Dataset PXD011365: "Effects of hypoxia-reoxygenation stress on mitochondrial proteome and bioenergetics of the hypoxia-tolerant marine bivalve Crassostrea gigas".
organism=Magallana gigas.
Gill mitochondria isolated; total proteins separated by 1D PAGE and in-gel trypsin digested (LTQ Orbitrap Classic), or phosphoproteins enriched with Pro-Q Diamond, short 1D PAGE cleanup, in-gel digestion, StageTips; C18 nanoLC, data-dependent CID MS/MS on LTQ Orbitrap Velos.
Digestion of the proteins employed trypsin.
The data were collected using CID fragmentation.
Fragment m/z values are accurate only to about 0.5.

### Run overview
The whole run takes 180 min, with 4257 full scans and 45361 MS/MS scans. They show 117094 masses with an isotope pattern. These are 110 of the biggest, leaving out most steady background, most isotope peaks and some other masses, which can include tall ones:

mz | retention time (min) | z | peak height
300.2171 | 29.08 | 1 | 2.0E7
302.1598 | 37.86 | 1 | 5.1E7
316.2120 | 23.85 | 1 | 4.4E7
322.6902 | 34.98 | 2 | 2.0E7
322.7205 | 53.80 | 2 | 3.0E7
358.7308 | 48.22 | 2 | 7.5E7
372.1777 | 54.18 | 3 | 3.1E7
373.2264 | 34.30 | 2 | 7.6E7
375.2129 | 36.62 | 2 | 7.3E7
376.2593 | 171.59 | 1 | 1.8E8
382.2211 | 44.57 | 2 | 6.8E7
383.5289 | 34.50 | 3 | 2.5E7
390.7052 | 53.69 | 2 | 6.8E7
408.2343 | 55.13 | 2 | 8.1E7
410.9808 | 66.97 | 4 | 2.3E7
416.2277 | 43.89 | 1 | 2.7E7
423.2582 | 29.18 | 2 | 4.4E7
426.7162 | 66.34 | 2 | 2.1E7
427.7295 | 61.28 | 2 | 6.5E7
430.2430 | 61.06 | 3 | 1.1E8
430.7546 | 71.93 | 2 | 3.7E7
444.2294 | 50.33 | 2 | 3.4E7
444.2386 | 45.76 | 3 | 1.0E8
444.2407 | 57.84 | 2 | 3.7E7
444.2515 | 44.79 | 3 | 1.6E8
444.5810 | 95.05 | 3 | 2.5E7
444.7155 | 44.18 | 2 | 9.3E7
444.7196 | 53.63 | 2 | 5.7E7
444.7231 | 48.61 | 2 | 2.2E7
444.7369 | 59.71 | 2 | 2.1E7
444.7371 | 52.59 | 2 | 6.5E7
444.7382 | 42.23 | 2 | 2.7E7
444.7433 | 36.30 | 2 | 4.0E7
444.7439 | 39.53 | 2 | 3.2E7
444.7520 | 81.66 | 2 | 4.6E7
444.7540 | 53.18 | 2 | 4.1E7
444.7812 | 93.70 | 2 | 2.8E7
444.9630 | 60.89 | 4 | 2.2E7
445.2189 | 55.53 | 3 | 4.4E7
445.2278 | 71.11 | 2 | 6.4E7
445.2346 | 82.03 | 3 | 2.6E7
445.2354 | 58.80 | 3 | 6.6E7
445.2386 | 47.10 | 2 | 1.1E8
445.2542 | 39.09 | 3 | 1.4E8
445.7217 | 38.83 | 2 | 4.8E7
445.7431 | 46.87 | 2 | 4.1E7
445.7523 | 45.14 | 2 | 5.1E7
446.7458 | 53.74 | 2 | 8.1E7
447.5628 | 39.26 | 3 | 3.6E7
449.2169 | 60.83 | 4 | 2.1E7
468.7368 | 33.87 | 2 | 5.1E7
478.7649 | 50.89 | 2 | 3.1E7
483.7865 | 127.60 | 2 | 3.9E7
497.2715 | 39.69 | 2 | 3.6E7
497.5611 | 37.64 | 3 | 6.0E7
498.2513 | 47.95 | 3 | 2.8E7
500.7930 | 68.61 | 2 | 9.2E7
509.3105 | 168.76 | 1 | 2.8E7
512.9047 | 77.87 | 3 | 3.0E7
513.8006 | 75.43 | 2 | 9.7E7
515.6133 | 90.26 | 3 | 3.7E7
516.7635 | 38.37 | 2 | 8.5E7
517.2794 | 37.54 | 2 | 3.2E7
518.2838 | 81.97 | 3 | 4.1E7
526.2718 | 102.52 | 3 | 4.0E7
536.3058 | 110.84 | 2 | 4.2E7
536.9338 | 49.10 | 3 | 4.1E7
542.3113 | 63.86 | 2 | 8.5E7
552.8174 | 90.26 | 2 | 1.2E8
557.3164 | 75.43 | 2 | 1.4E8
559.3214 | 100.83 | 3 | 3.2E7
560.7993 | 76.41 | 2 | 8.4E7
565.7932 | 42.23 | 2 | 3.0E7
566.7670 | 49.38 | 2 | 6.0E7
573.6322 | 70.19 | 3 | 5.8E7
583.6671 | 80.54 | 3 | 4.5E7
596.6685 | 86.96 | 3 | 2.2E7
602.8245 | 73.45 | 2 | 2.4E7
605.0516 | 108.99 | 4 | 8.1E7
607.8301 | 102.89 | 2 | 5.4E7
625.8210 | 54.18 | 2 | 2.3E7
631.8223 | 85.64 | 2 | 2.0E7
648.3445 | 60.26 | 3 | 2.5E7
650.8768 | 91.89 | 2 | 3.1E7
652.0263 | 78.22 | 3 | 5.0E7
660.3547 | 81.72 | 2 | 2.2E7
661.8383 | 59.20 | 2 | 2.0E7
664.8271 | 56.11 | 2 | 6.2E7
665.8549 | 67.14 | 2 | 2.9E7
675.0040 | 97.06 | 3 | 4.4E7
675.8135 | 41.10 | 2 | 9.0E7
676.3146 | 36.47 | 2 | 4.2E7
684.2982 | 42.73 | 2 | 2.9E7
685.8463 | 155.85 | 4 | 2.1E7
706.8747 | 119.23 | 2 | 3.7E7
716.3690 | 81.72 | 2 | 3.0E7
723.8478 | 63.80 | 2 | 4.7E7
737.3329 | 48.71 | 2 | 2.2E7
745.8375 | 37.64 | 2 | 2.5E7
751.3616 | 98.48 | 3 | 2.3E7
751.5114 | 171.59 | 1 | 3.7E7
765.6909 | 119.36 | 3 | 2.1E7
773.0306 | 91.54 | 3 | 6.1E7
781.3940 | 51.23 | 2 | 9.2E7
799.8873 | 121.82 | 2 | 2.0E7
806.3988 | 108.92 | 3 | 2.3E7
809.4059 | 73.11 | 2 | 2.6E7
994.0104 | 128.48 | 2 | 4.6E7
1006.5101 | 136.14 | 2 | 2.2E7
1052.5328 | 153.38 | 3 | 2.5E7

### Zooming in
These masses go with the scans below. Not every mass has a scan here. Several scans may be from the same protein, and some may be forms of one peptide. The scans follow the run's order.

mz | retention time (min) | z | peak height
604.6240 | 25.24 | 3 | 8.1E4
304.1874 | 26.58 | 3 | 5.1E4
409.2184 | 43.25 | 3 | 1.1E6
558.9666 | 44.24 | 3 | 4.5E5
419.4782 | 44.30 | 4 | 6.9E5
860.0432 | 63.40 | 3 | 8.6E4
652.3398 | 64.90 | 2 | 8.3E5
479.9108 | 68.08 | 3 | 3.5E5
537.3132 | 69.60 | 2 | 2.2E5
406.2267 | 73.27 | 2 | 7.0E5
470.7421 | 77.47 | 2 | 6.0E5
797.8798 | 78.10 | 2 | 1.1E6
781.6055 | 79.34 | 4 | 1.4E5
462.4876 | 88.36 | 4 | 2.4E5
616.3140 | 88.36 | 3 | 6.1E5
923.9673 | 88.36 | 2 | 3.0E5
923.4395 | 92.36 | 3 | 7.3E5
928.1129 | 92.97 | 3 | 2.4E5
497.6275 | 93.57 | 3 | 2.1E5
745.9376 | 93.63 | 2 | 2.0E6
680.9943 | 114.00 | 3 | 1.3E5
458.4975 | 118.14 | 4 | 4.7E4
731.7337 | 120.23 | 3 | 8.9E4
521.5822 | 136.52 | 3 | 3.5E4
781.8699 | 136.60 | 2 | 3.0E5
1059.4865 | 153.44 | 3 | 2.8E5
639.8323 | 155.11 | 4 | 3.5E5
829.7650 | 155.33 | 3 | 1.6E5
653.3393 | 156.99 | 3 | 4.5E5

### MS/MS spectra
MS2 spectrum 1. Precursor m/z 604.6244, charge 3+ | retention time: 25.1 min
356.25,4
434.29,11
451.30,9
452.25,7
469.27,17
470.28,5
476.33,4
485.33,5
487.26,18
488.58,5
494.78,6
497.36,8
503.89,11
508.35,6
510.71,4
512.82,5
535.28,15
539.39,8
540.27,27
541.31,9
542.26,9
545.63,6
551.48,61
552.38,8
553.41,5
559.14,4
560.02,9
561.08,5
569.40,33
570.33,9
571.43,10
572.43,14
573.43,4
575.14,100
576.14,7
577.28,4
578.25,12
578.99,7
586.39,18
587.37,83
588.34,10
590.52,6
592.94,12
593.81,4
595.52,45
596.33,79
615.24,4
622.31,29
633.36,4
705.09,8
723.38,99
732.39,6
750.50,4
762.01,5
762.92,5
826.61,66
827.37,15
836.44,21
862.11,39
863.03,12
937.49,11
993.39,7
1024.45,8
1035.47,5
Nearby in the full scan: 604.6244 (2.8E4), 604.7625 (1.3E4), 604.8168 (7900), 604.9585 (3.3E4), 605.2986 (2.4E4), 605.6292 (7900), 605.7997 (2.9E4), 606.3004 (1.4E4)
Potential peptides: unassigned

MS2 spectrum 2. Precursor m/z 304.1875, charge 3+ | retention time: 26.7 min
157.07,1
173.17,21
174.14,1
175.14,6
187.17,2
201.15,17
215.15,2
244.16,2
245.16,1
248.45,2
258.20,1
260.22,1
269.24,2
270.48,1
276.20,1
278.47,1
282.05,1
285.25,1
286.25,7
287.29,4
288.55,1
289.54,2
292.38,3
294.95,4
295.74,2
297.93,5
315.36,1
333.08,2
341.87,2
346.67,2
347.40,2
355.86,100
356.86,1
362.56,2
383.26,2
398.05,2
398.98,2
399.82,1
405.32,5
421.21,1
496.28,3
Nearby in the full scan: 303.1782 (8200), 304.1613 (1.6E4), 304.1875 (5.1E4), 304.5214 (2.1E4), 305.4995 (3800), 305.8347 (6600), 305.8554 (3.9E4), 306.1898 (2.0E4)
Potential peptides:
* TVITIAHR | tentative, 50%
* TVLTIAHR | tentative, 50%
Source protein: ABC-type glutathione-S-conjugate transporter (A0A8W8KS48, Magallana gigas)
Annotation, taking the likeliest candidate:
355.86 → y6^2
173.17 → a2
201.15 → b2
286.25 → a3
175.14 → y1
405.32 → y7^2
496.28 → y4
383.26 → y3

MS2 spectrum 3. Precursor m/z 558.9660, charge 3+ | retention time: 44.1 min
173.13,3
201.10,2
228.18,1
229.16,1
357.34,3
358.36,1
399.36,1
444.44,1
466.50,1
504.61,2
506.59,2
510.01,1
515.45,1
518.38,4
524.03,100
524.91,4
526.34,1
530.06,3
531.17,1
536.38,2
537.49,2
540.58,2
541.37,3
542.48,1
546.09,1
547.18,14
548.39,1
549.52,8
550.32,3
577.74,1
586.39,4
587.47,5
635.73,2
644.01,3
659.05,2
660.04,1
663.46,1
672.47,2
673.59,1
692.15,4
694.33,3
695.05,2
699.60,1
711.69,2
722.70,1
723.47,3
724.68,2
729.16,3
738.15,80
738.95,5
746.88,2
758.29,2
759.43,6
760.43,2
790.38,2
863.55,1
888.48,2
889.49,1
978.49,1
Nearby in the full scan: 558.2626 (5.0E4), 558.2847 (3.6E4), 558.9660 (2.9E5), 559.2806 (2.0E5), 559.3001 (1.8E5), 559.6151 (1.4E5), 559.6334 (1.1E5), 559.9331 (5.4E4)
Potential peptides:
* SISTIDGSELPGKDKK | good, 90%
Source protein: ABC-type glutathione-S-conjugate transporter (A0A8W8KS48, Magallana gigas)
Annotation:
524.03 → y15-H2O^3
738.15 → y14^2
587.47 → y11^2
518.38 → y4
694.33 → y13^2
173.13 → a2
201.10 → b2

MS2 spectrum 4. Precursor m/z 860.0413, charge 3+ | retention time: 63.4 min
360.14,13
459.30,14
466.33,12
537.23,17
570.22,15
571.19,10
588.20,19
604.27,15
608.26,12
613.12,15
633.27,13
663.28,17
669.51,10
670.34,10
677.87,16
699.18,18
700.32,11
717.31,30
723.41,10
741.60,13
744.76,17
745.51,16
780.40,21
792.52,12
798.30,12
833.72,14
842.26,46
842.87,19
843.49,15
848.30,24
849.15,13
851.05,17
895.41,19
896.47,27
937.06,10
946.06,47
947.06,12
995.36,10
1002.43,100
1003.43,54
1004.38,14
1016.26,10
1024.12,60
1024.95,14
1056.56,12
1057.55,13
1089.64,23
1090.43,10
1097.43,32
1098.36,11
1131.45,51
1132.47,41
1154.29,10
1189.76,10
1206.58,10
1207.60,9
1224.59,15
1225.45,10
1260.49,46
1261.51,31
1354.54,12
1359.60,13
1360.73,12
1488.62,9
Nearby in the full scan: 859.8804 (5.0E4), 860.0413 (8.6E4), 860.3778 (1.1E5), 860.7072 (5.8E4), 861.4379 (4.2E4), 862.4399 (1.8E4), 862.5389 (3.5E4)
Potential peptides:
* EAAEMGVVNHSVEQN(+0.98)SDGDAAYQR | good, 85%
Source protein: Methylglutaconyl-CoA hydratase, mitochondrial (A0A8W8M0Q4, Magallana gigas)
Annotation:
1024.12 → y19^2
946.06 → y17^2
842.26 → b16^2
1097.43 → y10
896.47 → y16^2
1089.64 → y20^2
780.40 → y7
895.41 → y8
537.23 → y4
613.12 → b12^2 or y11^2
1224.59 → b12
741.60 → b14^2
466.33 → y3
608.26 → y5
1354.54 → y12
1098.36 → y10 M+1
1189.76 → y22^2
723.41 → y6
1206.58 → b12-H2O
1154.29 → y21^2
995.36 → y18^2

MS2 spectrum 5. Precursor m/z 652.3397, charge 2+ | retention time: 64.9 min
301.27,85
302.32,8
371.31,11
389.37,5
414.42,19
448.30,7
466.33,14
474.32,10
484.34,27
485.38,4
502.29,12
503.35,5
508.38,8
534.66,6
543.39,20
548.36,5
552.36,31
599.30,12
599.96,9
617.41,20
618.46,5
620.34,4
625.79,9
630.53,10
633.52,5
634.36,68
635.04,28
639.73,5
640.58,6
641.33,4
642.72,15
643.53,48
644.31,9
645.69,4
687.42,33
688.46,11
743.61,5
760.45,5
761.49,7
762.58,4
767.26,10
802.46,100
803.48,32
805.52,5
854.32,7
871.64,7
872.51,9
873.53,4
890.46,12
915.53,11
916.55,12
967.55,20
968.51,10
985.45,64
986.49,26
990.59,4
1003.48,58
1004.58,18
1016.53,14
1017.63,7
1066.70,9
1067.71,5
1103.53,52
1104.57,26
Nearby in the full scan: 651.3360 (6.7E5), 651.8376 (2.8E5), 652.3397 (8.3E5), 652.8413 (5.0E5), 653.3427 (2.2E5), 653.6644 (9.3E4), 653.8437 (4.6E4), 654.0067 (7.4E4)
Potential peptides:
* SISTIDGSELPGK | firm, 99%
Source protein: ABC-type glutathione-S-conjugate transporter (A0A8W8KS48, Magallana gigas)
Annotation:
802.46 → y8
301.27 → y3
985.45 → b10-H2O
1003.48 → b10
1103.53 → y11
643.53 → prec-H2O^2
687.42 → y7
803.48 → y8 M+1
552.36 → y11^2
484.34 → b5-H2O
1104.57 → y11 M+1
986.49 → b10-H2O M+1
543.39 → y5
617.41 → b6
414.42 → y4
1004.58 → b10 M+1
1016.53 → y10
890.46 → b9
502.29 → b5
599.30 → b6-H2O
688.46 → y7 M+1
371.31 → b4-H2O
915.53 → y9
630.53 → y6
474.32 → a5
872.51 → b9-H2O
761.49 → b8
1017.63 → y10 M+1
618.46 → b6 M+1
389.37 → b4
503.35 → b5 M+1
873.53 → b9-H2O M+1
485.38 → b5-H2O M+1
762.58 → b8 M+1

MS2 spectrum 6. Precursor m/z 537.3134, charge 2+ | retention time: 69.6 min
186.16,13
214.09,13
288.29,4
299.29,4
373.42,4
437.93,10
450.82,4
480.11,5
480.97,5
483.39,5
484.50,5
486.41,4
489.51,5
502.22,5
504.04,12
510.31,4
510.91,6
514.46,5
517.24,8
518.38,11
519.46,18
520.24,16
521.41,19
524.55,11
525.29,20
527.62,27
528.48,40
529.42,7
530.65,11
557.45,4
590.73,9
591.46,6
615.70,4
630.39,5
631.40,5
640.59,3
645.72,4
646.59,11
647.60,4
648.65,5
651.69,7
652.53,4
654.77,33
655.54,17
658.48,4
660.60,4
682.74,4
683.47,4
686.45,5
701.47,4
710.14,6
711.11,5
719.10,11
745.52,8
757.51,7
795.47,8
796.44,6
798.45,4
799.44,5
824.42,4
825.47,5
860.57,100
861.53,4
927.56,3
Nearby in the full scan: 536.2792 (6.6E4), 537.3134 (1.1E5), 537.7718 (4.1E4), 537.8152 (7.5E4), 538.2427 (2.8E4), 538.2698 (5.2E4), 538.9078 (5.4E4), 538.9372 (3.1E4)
Potential peptides:
* NVDSTAILLK | firm, 99%
Source protein: Sodium/hydrogen exchanger (A0A8W8IUB7, Magallana gigas)
Annotation:
860.57 → y8
528.48 → prec-H2O^2
186.16 → a2
214.09 → b2
517.24 → b5
745.52 → y7
683.47 → b7-H2O
861.53 → y8 M+1
557.45 → y5
486.41 → y4
701.47 → b7
658.48 → y6
927.56 → b9

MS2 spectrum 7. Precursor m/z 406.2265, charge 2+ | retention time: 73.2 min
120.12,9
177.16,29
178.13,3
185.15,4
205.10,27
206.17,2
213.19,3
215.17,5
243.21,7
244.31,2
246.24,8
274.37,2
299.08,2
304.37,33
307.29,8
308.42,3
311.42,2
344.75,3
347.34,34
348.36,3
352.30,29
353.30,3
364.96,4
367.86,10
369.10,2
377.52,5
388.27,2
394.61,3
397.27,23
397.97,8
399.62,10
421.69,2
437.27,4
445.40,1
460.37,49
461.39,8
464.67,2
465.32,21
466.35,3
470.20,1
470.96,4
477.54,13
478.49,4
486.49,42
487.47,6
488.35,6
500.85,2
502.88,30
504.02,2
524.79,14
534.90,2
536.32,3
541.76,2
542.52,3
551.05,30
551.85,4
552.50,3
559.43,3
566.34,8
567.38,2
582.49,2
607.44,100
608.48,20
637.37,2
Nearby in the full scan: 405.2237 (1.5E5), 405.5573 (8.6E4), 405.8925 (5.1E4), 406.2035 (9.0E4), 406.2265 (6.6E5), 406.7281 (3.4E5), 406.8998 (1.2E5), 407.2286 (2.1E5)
Potential peptides:
* GFFITAR | firm, 99%
Source protein: Tyrosine-protein kinase (A0A8W8LFJ1, Magallana gigas)
Annotation:
607.44 → y5
460.37 → y4
347.34 → y3
304.37 → y5^2
352.30 → b3
177.16 → a2
205.10 → b2
397.27 → prec-H2O^2
465.32 → b4
608.48 → y5 M+1
120.12 → immonium F
461.39 → y4 M+1
566.34 → b5
246.24 → y2
353.30 → b3 M+1
466.35 → b4 M+1
567.38 → b5 M+1
637.37 → b6

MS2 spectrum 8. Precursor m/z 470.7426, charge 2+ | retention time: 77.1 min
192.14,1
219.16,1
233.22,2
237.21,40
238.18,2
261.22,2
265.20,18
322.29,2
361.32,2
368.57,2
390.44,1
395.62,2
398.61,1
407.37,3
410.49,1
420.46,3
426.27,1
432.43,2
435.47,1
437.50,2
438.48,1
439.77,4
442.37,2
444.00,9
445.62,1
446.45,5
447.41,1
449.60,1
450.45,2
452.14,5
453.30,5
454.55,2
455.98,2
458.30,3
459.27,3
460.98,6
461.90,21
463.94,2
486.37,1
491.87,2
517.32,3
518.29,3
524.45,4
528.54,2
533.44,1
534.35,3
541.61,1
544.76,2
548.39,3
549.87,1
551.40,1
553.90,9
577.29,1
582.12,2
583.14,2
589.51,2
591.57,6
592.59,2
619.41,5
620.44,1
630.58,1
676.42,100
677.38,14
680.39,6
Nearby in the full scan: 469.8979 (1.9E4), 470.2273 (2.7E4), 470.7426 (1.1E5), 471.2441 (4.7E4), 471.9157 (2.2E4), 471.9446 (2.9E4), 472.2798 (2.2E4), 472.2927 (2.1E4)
Potential peptides:
* TYGPDFLK | good, 95%
Source protein: ABC-type glutathione-S-conjugate transporter (A0A8W8KS48, Magallana gigas)
Annotation:
676.42 → y6
237.21 → a2
461.90 → prec-H2O^2
265.20 → b2
677.38 → y6 M+1
619.41 → y5
407.37 → y3
534.35 → b5
322.29 → b3
620.44 → y5 M+1

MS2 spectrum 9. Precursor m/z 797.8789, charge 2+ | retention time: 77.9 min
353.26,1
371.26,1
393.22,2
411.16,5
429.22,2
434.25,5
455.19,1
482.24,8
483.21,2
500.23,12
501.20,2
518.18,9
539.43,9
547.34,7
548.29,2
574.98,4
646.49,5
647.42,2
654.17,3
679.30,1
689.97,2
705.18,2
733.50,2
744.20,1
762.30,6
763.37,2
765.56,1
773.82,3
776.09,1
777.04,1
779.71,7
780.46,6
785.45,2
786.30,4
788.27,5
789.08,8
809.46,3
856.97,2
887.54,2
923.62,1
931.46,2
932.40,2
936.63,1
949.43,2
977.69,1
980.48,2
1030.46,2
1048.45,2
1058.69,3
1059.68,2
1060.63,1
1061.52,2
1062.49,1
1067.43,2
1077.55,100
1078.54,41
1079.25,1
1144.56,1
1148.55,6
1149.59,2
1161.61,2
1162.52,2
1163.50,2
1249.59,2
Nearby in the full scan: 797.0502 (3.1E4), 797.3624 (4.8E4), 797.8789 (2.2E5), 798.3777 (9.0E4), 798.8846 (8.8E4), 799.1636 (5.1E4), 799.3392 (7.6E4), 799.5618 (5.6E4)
Potential peptides:
* ESETAPGNYVLC(+57.02)VR | firm, 99%
Source protein: Tyrosine-protein kinase (A0A8W8LFJ1, Magallana gigas)
Annotation:
1077.55 → y9
1078.54 → y9 M+1
500.23 → b5-H2O
539.43 → y9^2
518.18 → b5
482.24 → y8-NH3^2 or y8-H2O^2
789.08 → prec-H2O^2
547.34 → y4
1148.55 → y10
646.49 → y5
434.25 → y3
786.30 → b8
574.98 → y10^2
809.46 → y6
1149.59 → y10 M+1
429.22 → b4-H2O
647.42 → y5 M+1
931.46 → b9-H2O
1249.59 → y11
689.97 → y12^2
1048.45 → b10
548.29 → y4 M+1

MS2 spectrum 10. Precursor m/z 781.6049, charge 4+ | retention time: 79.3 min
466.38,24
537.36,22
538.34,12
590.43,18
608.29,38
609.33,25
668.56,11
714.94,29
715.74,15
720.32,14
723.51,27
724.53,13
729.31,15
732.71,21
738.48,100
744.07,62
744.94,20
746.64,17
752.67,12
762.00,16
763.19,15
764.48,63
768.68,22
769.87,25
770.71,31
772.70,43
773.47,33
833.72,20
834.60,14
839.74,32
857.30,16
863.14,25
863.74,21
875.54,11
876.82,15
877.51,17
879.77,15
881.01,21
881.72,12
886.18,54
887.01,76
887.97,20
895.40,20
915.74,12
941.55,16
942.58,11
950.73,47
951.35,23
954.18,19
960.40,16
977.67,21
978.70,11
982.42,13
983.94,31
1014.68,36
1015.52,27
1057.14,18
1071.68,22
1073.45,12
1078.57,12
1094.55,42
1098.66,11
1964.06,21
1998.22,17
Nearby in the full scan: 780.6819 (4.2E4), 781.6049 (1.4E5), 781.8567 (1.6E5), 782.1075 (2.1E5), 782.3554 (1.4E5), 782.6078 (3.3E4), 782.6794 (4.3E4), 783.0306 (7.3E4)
Relative to scan 4, this peptide measures about 545.29 Da heavier. Shared peaks include that scan's y3, y4, y5, y6 and y8. Moved by the same mass, divided by the ion's charge: scan 4's b14^2 to 1014.68 (b19^2 here).
Potential peptides:
* VFN(+0.98)GKEAAEMGVVNHSVEQNSDGDAAYQR | fair, 65%
* VFNGKEAAEMGVVN(+0.98)HSVEQNSDGDAAYQR | speculative, 10%
Source protein: Methylglutaconyl-CoA hydratase, mitochondrial (A0A8W8M0Q4, Magallana gigas), if the peptide is right
Annotation, taking the likeliest candidate:
887.01 → b26^3 or y16-H2O^2
744.07 → b21^3
886.18 → b17^2
950.73 → b18^2
608.29 → y5
1014.68 → b19^2
983.94 → b28^3
770.71 → y14^2
714.94 → b20^3
723.51 → y6
466.38 → y3
1071.68 → b20^2
537.36 → y4
895.40 → y8
590.43 → y5-H2O
941.55 → b18-H2O^2 or b27^3
729.31 → b7-H2O
982.42 → y9
1078.57 → b10

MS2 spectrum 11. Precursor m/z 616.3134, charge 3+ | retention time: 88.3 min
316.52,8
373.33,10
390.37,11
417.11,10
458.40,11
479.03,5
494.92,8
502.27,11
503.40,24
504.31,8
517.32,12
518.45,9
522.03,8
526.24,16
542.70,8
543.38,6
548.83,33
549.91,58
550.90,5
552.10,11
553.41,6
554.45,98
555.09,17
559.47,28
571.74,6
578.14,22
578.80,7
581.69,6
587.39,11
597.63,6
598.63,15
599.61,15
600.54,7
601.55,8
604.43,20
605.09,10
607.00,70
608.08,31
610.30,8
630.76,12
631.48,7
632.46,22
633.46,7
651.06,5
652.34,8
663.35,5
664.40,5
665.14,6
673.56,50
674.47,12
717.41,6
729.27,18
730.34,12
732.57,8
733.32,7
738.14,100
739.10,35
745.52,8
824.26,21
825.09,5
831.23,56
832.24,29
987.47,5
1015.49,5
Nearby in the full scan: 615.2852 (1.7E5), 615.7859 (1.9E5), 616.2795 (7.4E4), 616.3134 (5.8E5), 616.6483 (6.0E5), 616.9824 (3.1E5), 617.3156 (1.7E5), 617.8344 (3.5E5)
Potential peptides:
* DAWEIDRESLELSKR | firm, 99%
Source protein: Tyrosine-protein kinase (A0A8W8LFJ1, Magallana gigas)
Annotation:
738.14 → y12^2
554.45 → y13^3
831.23 → y13^2
673.56 → y11^2
559.47 → y9^2
503.40 → y4
578.14 → y14^3
632.46 → y5
502.27 → b4
552.10 → b9^2
390.37 → y3
417.11 → y7^2
745.52 → y6
504.31 → y4 M+1
633.46 → y5 M+1
1015.49 → b8

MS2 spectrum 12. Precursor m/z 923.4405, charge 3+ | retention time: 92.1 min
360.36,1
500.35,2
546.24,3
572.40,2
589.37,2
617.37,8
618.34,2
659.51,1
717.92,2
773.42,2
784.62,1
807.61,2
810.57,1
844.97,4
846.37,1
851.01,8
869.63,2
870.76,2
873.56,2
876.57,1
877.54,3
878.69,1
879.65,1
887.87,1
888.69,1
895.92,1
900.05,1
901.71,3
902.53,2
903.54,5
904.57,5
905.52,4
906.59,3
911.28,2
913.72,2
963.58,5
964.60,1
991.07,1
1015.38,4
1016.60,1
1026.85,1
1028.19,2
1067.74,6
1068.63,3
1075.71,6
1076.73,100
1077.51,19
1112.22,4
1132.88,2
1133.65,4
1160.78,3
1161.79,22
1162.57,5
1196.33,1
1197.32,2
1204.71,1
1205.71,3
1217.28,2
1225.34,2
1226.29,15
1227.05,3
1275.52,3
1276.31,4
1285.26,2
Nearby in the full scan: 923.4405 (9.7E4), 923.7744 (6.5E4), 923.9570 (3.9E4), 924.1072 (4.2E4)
Potential peptides:
* AFVEGLPEGLQHEC(+57.02)GEGGQNLSVGQR | tentative, 50%
* AFVEGLPEGIQHEC(+57.02)GEGGQNLSVGQR | tentative, 50%
Source protein: ABC-type glutathione-S-conjugate transporter (A0A8W8KS48, Magallana gigas)
Annotation, taking the likeliest candidate:
1076.73 → y20^2
1161.79 → y22^2
1226.29 → y23^2
851.01 → y24^3
617.37 → b6
963.58 → y18^2
1112.22 → b21^2
1015.38 → y10
1275.52 → y24^2
877.54 → b16^2
546.24 → y5
618.34 → b6 M+1

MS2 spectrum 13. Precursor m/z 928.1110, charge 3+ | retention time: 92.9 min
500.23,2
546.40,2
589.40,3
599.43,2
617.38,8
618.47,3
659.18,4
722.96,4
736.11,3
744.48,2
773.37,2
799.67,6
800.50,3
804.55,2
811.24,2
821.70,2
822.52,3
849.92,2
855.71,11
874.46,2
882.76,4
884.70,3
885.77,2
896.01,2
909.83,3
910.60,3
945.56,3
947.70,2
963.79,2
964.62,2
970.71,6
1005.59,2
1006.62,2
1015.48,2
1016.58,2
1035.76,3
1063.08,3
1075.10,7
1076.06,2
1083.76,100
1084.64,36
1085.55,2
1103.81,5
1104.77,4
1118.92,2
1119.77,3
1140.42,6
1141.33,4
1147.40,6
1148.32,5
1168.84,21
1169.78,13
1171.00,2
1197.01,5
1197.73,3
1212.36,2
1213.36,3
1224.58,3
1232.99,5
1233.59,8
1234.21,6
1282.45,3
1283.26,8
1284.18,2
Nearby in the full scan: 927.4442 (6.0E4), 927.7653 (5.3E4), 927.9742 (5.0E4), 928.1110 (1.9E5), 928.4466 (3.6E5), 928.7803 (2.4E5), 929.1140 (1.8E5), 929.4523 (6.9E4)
Potential peptides:
* AFVEGLPEGLQHEC(+71.04)GEGGQNLSVGQR | speculative, 35%
* AFVEGLPEGIQHEC(+71.04)GEGGQNLSVGQR | speculative, 35%
Source protein: ABC-type glutathione-S-conjugate transporter (A0A8W8KS48, Magallana gigas), if the peptide is right
Annotation, taking the likeliest candidate:
1083.76 → y20^2
1168.84 → y22^2
855.71 → y24^3
617.38 → b6
1232.99 → y23^2
659.18 → y6
618.47 → b6 M+1
1282.45 → y24^2
1015.48 → y10
773.37 → y7
1118.92 → b21^2
1016.58 → y10 M+1

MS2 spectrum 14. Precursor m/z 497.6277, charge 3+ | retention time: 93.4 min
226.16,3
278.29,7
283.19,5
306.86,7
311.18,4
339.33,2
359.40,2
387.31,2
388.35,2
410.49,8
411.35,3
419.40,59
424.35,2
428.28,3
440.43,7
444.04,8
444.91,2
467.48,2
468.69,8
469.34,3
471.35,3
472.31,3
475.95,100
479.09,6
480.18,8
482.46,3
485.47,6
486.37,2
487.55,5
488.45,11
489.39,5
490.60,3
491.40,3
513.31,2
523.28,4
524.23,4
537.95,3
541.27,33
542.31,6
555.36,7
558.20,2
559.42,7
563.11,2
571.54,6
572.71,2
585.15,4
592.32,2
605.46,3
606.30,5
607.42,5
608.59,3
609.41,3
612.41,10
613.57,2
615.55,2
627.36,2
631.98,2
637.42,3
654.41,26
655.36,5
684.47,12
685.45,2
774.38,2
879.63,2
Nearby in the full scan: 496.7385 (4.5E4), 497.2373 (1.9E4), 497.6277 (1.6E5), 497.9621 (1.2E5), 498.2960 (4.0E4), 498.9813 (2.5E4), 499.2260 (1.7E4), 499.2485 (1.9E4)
Potential peptides:
* LGQEILPQGPVALR | good, 90%
Source protein: Methylglutaconyl-CoA hydratase, mitochondrial (A0A8W8M0Q4, Magallana gigas)
Annotation:
475.95 → y9^2
419.40 → y8^2
541.27 → b5
654.41 → b6
612.41 → y6
555.36 → y5
542.31 → b5 M+1
655.36 → b6 M+1
428.28 → b4
613.57 → y6 M+1
879.63 → b8

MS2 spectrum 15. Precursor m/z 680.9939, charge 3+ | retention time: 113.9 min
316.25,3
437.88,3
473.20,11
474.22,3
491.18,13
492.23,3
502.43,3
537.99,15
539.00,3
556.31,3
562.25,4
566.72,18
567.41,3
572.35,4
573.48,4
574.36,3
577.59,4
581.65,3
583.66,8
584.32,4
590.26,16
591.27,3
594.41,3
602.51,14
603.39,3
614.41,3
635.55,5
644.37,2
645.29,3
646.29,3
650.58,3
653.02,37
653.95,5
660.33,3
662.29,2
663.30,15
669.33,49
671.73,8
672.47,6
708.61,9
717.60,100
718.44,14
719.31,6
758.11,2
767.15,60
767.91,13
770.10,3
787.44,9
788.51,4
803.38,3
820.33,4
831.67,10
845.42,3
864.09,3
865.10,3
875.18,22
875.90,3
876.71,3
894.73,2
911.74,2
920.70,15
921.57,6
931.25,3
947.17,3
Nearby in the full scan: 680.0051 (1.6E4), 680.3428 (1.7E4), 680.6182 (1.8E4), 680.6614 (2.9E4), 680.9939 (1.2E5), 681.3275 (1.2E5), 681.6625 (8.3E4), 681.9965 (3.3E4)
Potential peptides:
* EYSEVETEAEWIRPFR | firm, 99%
Source protein: ABC-type glutathione-S-conjugate transporter (A0A8W8KS48, Magallana gigas)
Annotation:
717.60 → y11^2
767.15 → y12^2
653.02 → y10^2
875.18 → y14^2
590.26 → b5-H2O
537.99 → y8^2
602.51 → y9^2
491.18 → b4-H2O
831.67 → y13^2
708.61 → y11-H2O^2
492.23 → b4-H2O M+1
591.27 → b5-H2O M+1

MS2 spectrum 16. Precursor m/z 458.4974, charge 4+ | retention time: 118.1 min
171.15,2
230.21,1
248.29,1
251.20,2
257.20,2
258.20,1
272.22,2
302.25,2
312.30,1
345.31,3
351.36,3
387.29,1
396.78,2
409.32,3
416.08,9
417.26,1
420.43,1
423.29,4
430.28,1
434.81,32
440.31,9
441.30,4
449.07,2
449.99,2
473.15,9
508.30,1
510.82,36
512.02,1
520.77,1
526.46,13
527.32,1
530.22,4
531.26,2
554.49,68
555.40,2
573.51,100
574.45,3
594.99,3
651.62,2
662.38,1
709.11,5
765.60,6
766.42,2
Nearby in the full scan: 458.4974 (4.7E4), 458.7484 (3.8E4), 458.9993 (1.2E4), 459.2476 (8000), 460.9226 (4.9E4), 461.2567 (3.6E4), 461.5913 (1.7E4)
Potential peptides:
* LGMLDLHPDIFAVHPR | firm, 99%
Source protein: Large ribosomal subunit protein uL4m (A0A8W8HZB5, Magallana gigas)
Annotation:
573.51 → y15^3
554.49 → y14^3
510.82 → y13^3
434.81 → y11^3
526.46 → y9^2
473.15 → y12^3
765.60 → y13^2
709.11 → y12^2
530.22 → b5
351.36 → y9^3
409.32 → y3
594.99 → y10^2
171.15 → b2
531.26 → b5 M+1

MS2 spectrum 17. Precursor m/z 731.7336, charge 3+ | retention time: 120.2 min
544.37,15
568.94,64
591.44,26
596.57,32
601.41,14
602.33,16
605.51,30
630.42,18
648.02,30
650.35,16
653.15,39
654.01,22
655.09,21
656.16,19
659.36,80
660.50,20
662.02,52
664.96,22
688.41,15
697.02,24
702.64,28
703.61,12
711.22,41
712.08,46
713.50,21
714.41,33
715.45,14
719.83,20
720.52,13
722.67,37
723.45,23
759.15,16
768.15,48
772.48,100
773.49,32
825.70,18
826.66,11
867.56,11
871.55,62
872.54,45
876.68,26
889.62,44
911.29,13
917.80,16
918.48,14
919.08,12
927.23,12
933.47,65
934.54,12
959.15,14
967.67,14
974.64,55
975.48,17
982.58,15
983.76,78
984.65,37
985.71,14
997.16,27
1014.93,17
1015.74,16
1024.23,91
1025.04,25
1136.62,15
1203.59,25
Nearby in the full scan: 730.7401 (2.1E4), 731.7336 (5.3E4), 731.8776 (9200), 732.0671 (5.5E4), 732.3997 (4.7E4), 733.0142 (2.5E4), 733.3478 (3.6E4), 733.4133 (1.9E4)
Potential peptides:
* LNTIM(+15.99)DYDKVLVLDQGLVK | firm, 99%
Source protein: ABC-type glutathione-S-conjugate transporter (A0A8W8KS48, Magallana gigas)
Annotation:
772.48 → y7
1024.23 → b18^2
659.36 → y6
983.76 → y17^2
933.47 → y16^2
871.55 → y8
974.64 → b17^2
662.02 → b11^2
768.15 → b13^2
889.62 → b15^2
711.22 → b12^2
773.49 → y7 M+1
605.51 → b10^2
876.68 → y15^2
660.50 → y6 M+1
825.70 → b14^2
544.37 → y5
982.58 → b8
867.56 → b7 or y15-H2O^2

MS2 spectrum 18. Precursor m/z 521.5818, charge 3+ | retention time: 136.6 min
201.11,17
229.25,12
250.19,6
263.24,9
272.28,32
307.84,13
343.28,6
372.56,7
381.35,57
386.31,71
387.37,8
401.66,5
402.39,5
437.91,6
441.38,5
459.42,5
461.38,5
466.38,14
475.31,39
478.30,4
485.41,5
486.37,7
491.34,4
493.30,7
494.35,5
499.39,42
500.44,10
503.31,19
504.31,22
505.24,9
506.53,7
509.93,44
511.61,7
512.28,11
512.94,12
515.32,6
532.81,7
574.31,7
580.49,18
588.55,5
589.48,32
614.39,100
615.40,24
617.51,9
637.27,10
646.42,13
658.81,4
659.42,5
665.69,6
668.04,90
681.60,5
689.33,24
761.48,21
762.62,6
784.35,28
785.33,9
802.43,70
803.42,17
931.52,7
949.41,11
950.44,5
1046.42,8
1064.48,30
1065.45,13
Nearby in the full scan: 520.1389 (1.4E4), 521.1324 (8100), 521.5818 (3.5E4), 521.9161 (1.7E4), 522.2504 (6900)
Potential peptides:
* DLTEDDLFDLNPR | firm, 99%
Source protein: ABC-type glutathione-S-conjugate transporter (A0A8W8KS48, Magallana gigas)
Annotation:
614.39 → y5
668.04 → y11^2
386.31 → y3
802.43 → b7
381.35 → y6^2
499.39 → y4
475.31 → b8^2
589.48 → b10^2
272.28 → y2
1064.48 → b9
615.40 → y5 M+1
689.33 → b6
761.48 → y6
580.49 → b10-H2O^2
803.42 → b7 M+1
201.11 → a2
466.38 → b8-H2O^2
646.42 → b11^2
1065.45 → b9 M+1
307.84 → y5^2
229.25 → b2
949.41 → b8
500.44 → y4 M+1
637.27 → b11-H2O^2
617.51 → y10^2
387.37 → y3 M+1
486.37 → y8-H2O^2
574.31 → b5
532.81 → b9^2
931.52 → b8-H2O
437.91 → y7^2
762.62 → y6 M+1
250.19 → y4^2
950.44 → b8 M+1
459.42 → b4
401.66 → b7^2

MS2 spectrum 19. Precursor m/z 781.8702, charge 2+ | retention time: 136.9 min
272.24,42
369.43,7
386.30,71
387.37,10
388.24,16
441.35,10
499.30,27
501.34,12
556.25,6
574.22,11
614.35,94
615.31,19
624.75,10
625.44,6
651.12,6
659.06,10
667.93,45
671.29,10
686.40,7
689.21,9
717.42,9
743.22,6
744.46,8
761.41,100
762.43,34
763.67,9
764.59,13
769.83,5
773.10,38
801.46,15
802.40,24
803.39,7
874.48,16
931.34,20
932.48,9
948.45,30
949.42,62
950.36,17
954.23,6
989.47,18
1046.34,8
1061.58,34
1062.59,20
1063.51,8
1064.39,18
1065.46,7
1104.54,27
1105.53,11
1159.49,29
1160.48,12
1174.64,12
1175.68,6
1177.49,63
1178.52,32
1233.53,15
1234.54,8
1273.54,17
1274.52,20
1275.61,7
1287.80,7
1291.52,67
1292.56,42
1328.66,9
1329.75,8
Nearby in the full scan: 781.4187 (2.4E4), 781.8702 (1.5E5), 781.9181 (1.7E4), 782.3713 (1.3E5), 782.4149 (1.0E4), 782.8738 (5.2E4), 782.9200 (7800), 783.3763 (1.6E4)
The same neutral mass as scan 18, in a different charge state and at about the same time. The peaks in common include that scan's b8, b9, y2, y3, y4, y5, y6 and y11^2.
Potential peptides:
* DLTEDDLFDLNPR | firm, 99%
Source protein: ABC-type glutathione-S-conjugate transporter (A0A8W8KS48, Magallana gigas)
Annotation:
761.41 → y6
614.35 → y5
386.30 → y3
1291.52 → b11
1177.49 → b10
949.42 → b8
667.93 → y11^2
1292.56 → b11 M+1
272.24 → y2
773.10 → prec-H2O^2
762.43 → y6 M+1
1178.52 → b10 M+1
1159.49 → b10-H2O
499.30 → y4
1104.54 → y9
802.40 → b7
931.34 → b8-H2O
1274.52 → b11-NH3
615.31 → y5 M+1
989.47 → y8
1064.39 → b9
1273.54 → b11-H2O
950.36 → b8 M+1
874.48 → y7
1233.53 → y10
1160.48 → b10-H2O M+1
1105.53 → y9 M+1
574.22 → b5
671.29 → b6-H2O
441.35 → b4-H2O
387.37 → y3 M+1
689.21 → b6
932.48 → b8-H2O M+1
1234.54 → y10 M+1
744.46 → y6-NH3
1046.34 → b9-H2O
1065.46 → b9 M+1
803.39 → b7 M+1
1275.61 → b11-NH3 M+1
556.25 → b5-H2O

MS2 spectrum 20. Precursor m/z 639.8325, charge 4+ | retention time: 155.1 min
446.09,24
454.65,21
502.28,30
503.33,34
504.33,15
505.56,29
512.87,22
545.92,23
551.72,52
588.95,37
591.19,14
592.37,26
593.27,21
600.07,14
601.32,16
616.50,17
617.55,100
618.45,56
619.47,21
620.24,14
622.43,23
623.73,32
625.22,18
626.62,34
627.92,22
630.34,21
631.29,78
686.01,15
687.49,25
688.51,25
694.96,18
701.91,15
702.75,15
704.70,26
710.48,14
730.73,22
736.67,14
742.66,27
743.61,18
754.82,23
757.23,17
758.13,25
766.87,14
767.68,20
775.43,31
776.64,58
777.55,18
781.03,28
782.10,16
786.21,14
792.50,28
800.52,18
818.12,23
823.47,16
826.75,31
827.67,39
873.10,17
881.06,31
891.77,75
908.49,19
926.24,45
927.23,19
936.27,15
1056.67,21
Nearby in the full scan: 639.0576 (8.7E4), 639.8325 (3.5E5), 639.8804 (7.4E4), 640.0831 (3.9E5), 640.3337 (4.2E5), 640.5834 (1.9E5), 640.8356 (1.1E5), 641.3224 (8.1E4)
Potential peptides:
* RTLPSLQDLINHYTESADGLGQK | firm, 99%
Source protein: Tyrosine-protein kinase (A0A8W8LFJ1, Magallana gigas)
Annotation:
617.55 → y6
891.77 → b15^2
776.64 → b13^2
551.72 → b14^3
926.24 → b16-H2O^2
503.33 → y10^2
626.62 → b11^2
623.73 → b16^3
881.06 → y16^2
775.43 → y8
502.28 → y5
688.51 → y7
512.87 → b9^2
1056.67 → b19^2
694.96 → b12^2
823.47 → y15^2
766.87 → y14^2
710.48 → y13^2

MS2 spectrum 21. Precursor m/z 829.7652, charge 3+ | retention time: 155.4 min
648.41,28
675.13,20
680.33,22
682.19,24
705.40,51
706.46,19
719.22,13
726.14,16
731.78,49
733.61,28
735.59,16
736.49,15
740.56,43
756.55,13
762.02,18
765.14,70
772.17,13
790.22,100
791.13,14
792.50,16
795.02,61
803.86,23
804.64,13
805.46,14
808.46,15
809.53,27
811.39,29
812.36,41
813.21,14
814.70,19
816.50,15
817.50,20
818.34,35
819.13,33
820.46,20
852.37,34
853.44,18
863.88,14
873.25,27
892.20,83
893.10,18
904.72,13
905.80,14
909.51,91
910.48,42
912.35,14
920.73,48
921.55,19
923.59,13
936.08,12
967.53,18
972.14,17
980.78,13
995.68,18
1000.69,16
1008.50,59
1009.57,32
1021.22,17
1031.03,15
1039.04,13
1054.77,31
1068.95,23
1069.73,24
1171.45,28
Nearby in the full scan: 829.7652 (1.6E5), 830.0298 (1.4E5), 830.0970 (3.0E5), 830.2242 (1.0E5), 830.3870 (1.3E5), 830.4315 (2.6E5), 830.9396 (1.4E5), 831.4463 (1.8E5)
Potential peptides:
* IPGIHVYGDPLMSVVGFGPAEGFK | good, 90%
Source protein: sphinganine-1-phosphate aldolase (A0A8W8JTJ1, Magallana gigas)
Annotation:
790.22 → b15^2
909.51 → y9
892.20 → b17^2
1008.50 → y10
705.40 → y7
920.73 → b18^2
740.56 → b14^2
910.48 → y9 M+1
818.34 → b16^2
852.37 → y8
1009.57 → y10 M+1
648.41 → y6
809.53 → a8 or b16-H2O^2
706.46 → y7 M+1
853.44 → y8 M+1
936.08 → y18^2

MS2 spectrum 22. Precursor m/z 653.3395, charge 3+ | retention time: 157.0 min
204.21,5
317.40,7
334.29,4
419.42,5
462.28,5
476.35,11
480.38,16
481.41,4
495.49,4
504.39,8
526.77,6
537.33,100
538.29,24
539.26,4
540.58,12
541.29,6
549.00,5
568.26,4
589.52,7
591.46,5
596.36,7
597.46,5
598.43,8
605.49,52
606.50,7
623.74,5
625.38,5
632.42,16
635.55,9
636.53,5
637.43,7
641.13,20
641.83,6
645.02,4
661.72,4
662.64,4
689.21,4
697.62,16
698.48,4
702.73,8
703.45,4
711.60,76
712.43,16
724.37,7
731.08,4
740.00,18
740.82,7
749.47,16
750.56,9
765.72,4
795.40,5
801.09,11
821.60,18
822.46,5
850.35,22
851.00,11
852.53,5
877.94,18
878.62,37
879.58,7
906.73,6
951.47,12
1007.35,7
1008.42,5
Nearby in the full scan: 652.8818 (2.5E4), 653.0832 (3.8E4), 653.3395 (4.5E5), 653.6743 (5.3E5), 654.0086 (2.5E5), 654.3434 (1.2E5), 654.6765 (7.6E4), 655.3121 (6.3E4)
Potential peptides:
* INDHLMAGVEEVLGYLGK | firm, 99%
Source protein: Sodium/hydrogen exchanger (A0A8W8IUB7, Magallana gigas)
Annotation:
537.33 → y5
711.60 → b13^2
605.49 → b11^2
878.62 → y8
538.29 → y5 M+1
821.60 → b15^2
877.94 → b16^2
740.00 → y14^2 or b14^2
632.42 → y6-H2O
480.38 → y4
749.47 → y7
540.58 → b10^2
951.47 → b9
476.35 → b9^2
750.56 → y7 M+1
504.39 → y9^2
724.37 → b6
317.40 → y3
879.58 → y8 M+1
906.73 → b17^2
795.40 → b7
204.21 → y2
852.53 → b8
481.41 → y4 M+1

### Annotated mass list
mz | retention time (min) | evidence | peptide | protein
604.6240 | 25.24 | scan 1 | no label | -
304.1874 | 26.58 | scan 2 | TVITIAHR (I or L uncertain) | ABC-type glutathione-S-conjugate transporter (A0A8W8KS48)
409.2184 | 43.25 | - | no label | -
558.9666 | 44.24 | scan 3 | SISTIDGSELPGKDKK | ABC-type glutathione-S-conjugate transporter (A0A8W8KS48)
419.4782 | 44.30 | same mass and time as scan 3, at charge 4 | SISTIDGSELPGKDKK | ABC-type glutathione-S-conjugate transporter (A0A8W8KS48)
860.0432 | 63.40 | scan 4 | EAAEMGVVNHSVEQN(+0.98)SDGDAAYQR | Methylglutaconyl-CoA hydratase, mitochondrial (A0A8W8M0Q4)
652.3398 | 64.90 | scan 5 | SISTIDGSELPGK | ABC-type glutathione-S-conjugate transporter (A0A8W8KS48)
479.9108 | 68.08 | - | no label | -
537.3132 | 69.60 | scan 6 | NVDSTAILLK | Sodium/hydrogen exchanger (A0A8W8IUB7)
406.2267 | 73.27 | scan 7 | GFFITAR | Tyrosine-protein kinase (A0A8W8LFJ1)
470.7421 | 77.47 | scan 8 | TYGPDFLK | ABC-type glutathione-S-conjugate transporter (A0A8W8KS48)
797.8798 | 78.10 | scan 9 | ESETAPGNYVLC(+57.02)VR | Tyrosine-protein kinase (A0A8W8LFJ1)
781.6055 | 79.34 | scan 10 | VFN(+0.98)GKEAAEMGVVNHSVEQNSDGDAAYQR (uncertain) | Methylglutaconyl-CoA hydratase, mitochondrial (A0A8W8M0Q4), if the peptide is right
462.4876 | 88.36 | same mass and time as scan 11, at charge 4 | DAWEIDRESLELSKR | Tyrosine-protein kinase (A0A8W8LFJ1)
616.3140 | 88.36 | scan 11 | DAWEIDRESLELSKR | Tyrosine-protein kinase (A0A8W8LFJ1)
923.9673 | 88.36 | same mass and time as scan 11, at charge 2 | DAWEIDRESLELSKR | Tyrosine-protein kinase (A0A8W8LFJ1)
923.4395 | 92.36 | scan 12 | AFVEGLPEGLQHEC(+57.02)GEGGQNLSVGQR (I or L uncertain) | ABC-type glutathione-S-conjugate transporter (A0A8W8KS48)
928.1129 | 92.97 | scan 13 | AFVEGLPEGLQHEC(+71.04)GEGGQNLSVGQR (only a guess) | ABC-type glutathione-S-conjugate transporter (A0A8W8KS48), if the peptide is right
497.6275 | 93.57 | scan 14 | LGQEILPQGPVALR | Methylglutaconyl-CoA hydratase, mitochondrial (A0A8W8M0Q4)
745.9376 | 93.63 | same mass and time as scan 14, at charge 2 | LGQEILPQGPVALR | Methylglutaconyl-CoA hydratase, mitochondrial (A0A8W8M0Q4)
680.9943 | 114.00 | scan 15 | EYSEVETEAEWIRPFR | ABC-type glutathione-S-conjugate transporter (A0A8W8KS48)
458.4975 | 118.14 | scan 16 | LGMLDLHPDIFAVHPR | Large ribosomal subunit protein uL4m (A0A8W8HZB5)
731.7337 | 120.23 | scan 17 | LNTIM(+15.99)DYDKVLVLDQGLVK | ABC-type glutathione-S-conjugate transporter (A0A8W8KS48)
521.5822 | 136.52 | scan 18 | DLTEDDLFDLNPR | ABC-type glutathione-S-conjugate transporter (A0A8W8KS48)
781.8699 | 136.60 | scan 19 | DLTEDDLFDLNPR | ABC-type glutathione-S-conjugate transporter (A0A8W8KS48)
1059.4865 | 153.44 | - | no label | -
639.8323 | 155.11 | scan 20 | RTLPSLQDLINHYTESADGLGQK | Tyrosine-protein kinase (A0A8W8LFJ1)
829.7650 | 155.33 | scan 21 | IPGIHVYGDPLMSVVGFGPAEGFK | sphinganine-1-phosphate aldolase (A0A8W8JTJ1)
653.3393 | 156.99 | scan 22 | INDHLMAGVEEVLGYLGK | Sodium/hydrogen exchanger (A0A8W8IUB7)

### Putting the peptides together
- Scans 2, 3, 5, 8, 12, 15, 17, 18 and 19: 8 peptides of ABC-type glutathione-S-conjugate transporter (A0A8W8KS48, Magallana gigas). These scans cover residues 234-246, 336-343, 942-957, 1300-1315, 1444-1469 and 1514-1540 of its 1566 residues. Scan 13 may belong here too.
- Scans 4 and 14: 2 peptides of Methylglutaconyl-CoA hydratase, mitochondrial (A0A8W8M0Q4, Magallana gigas). These scans cover residues 213-236 and 240-253 of its 305 residues. Scan 10 may belong here too.
- Scans 6 and 22: 2 peptides of Sodium/hydrogen exchanger (A0A8W8IUB7, Magallana gigas). These scans cover residues 496-513 and 577-586 of its 823 residues.
- Scans 7, 9, 11 and 20: 4 peptides of Tyrosine-protein kinase (A0A8W8LFJ1, Magallana gigas). These scans cover residues 173-186, 209-238 and 255-269 of its 531 residues.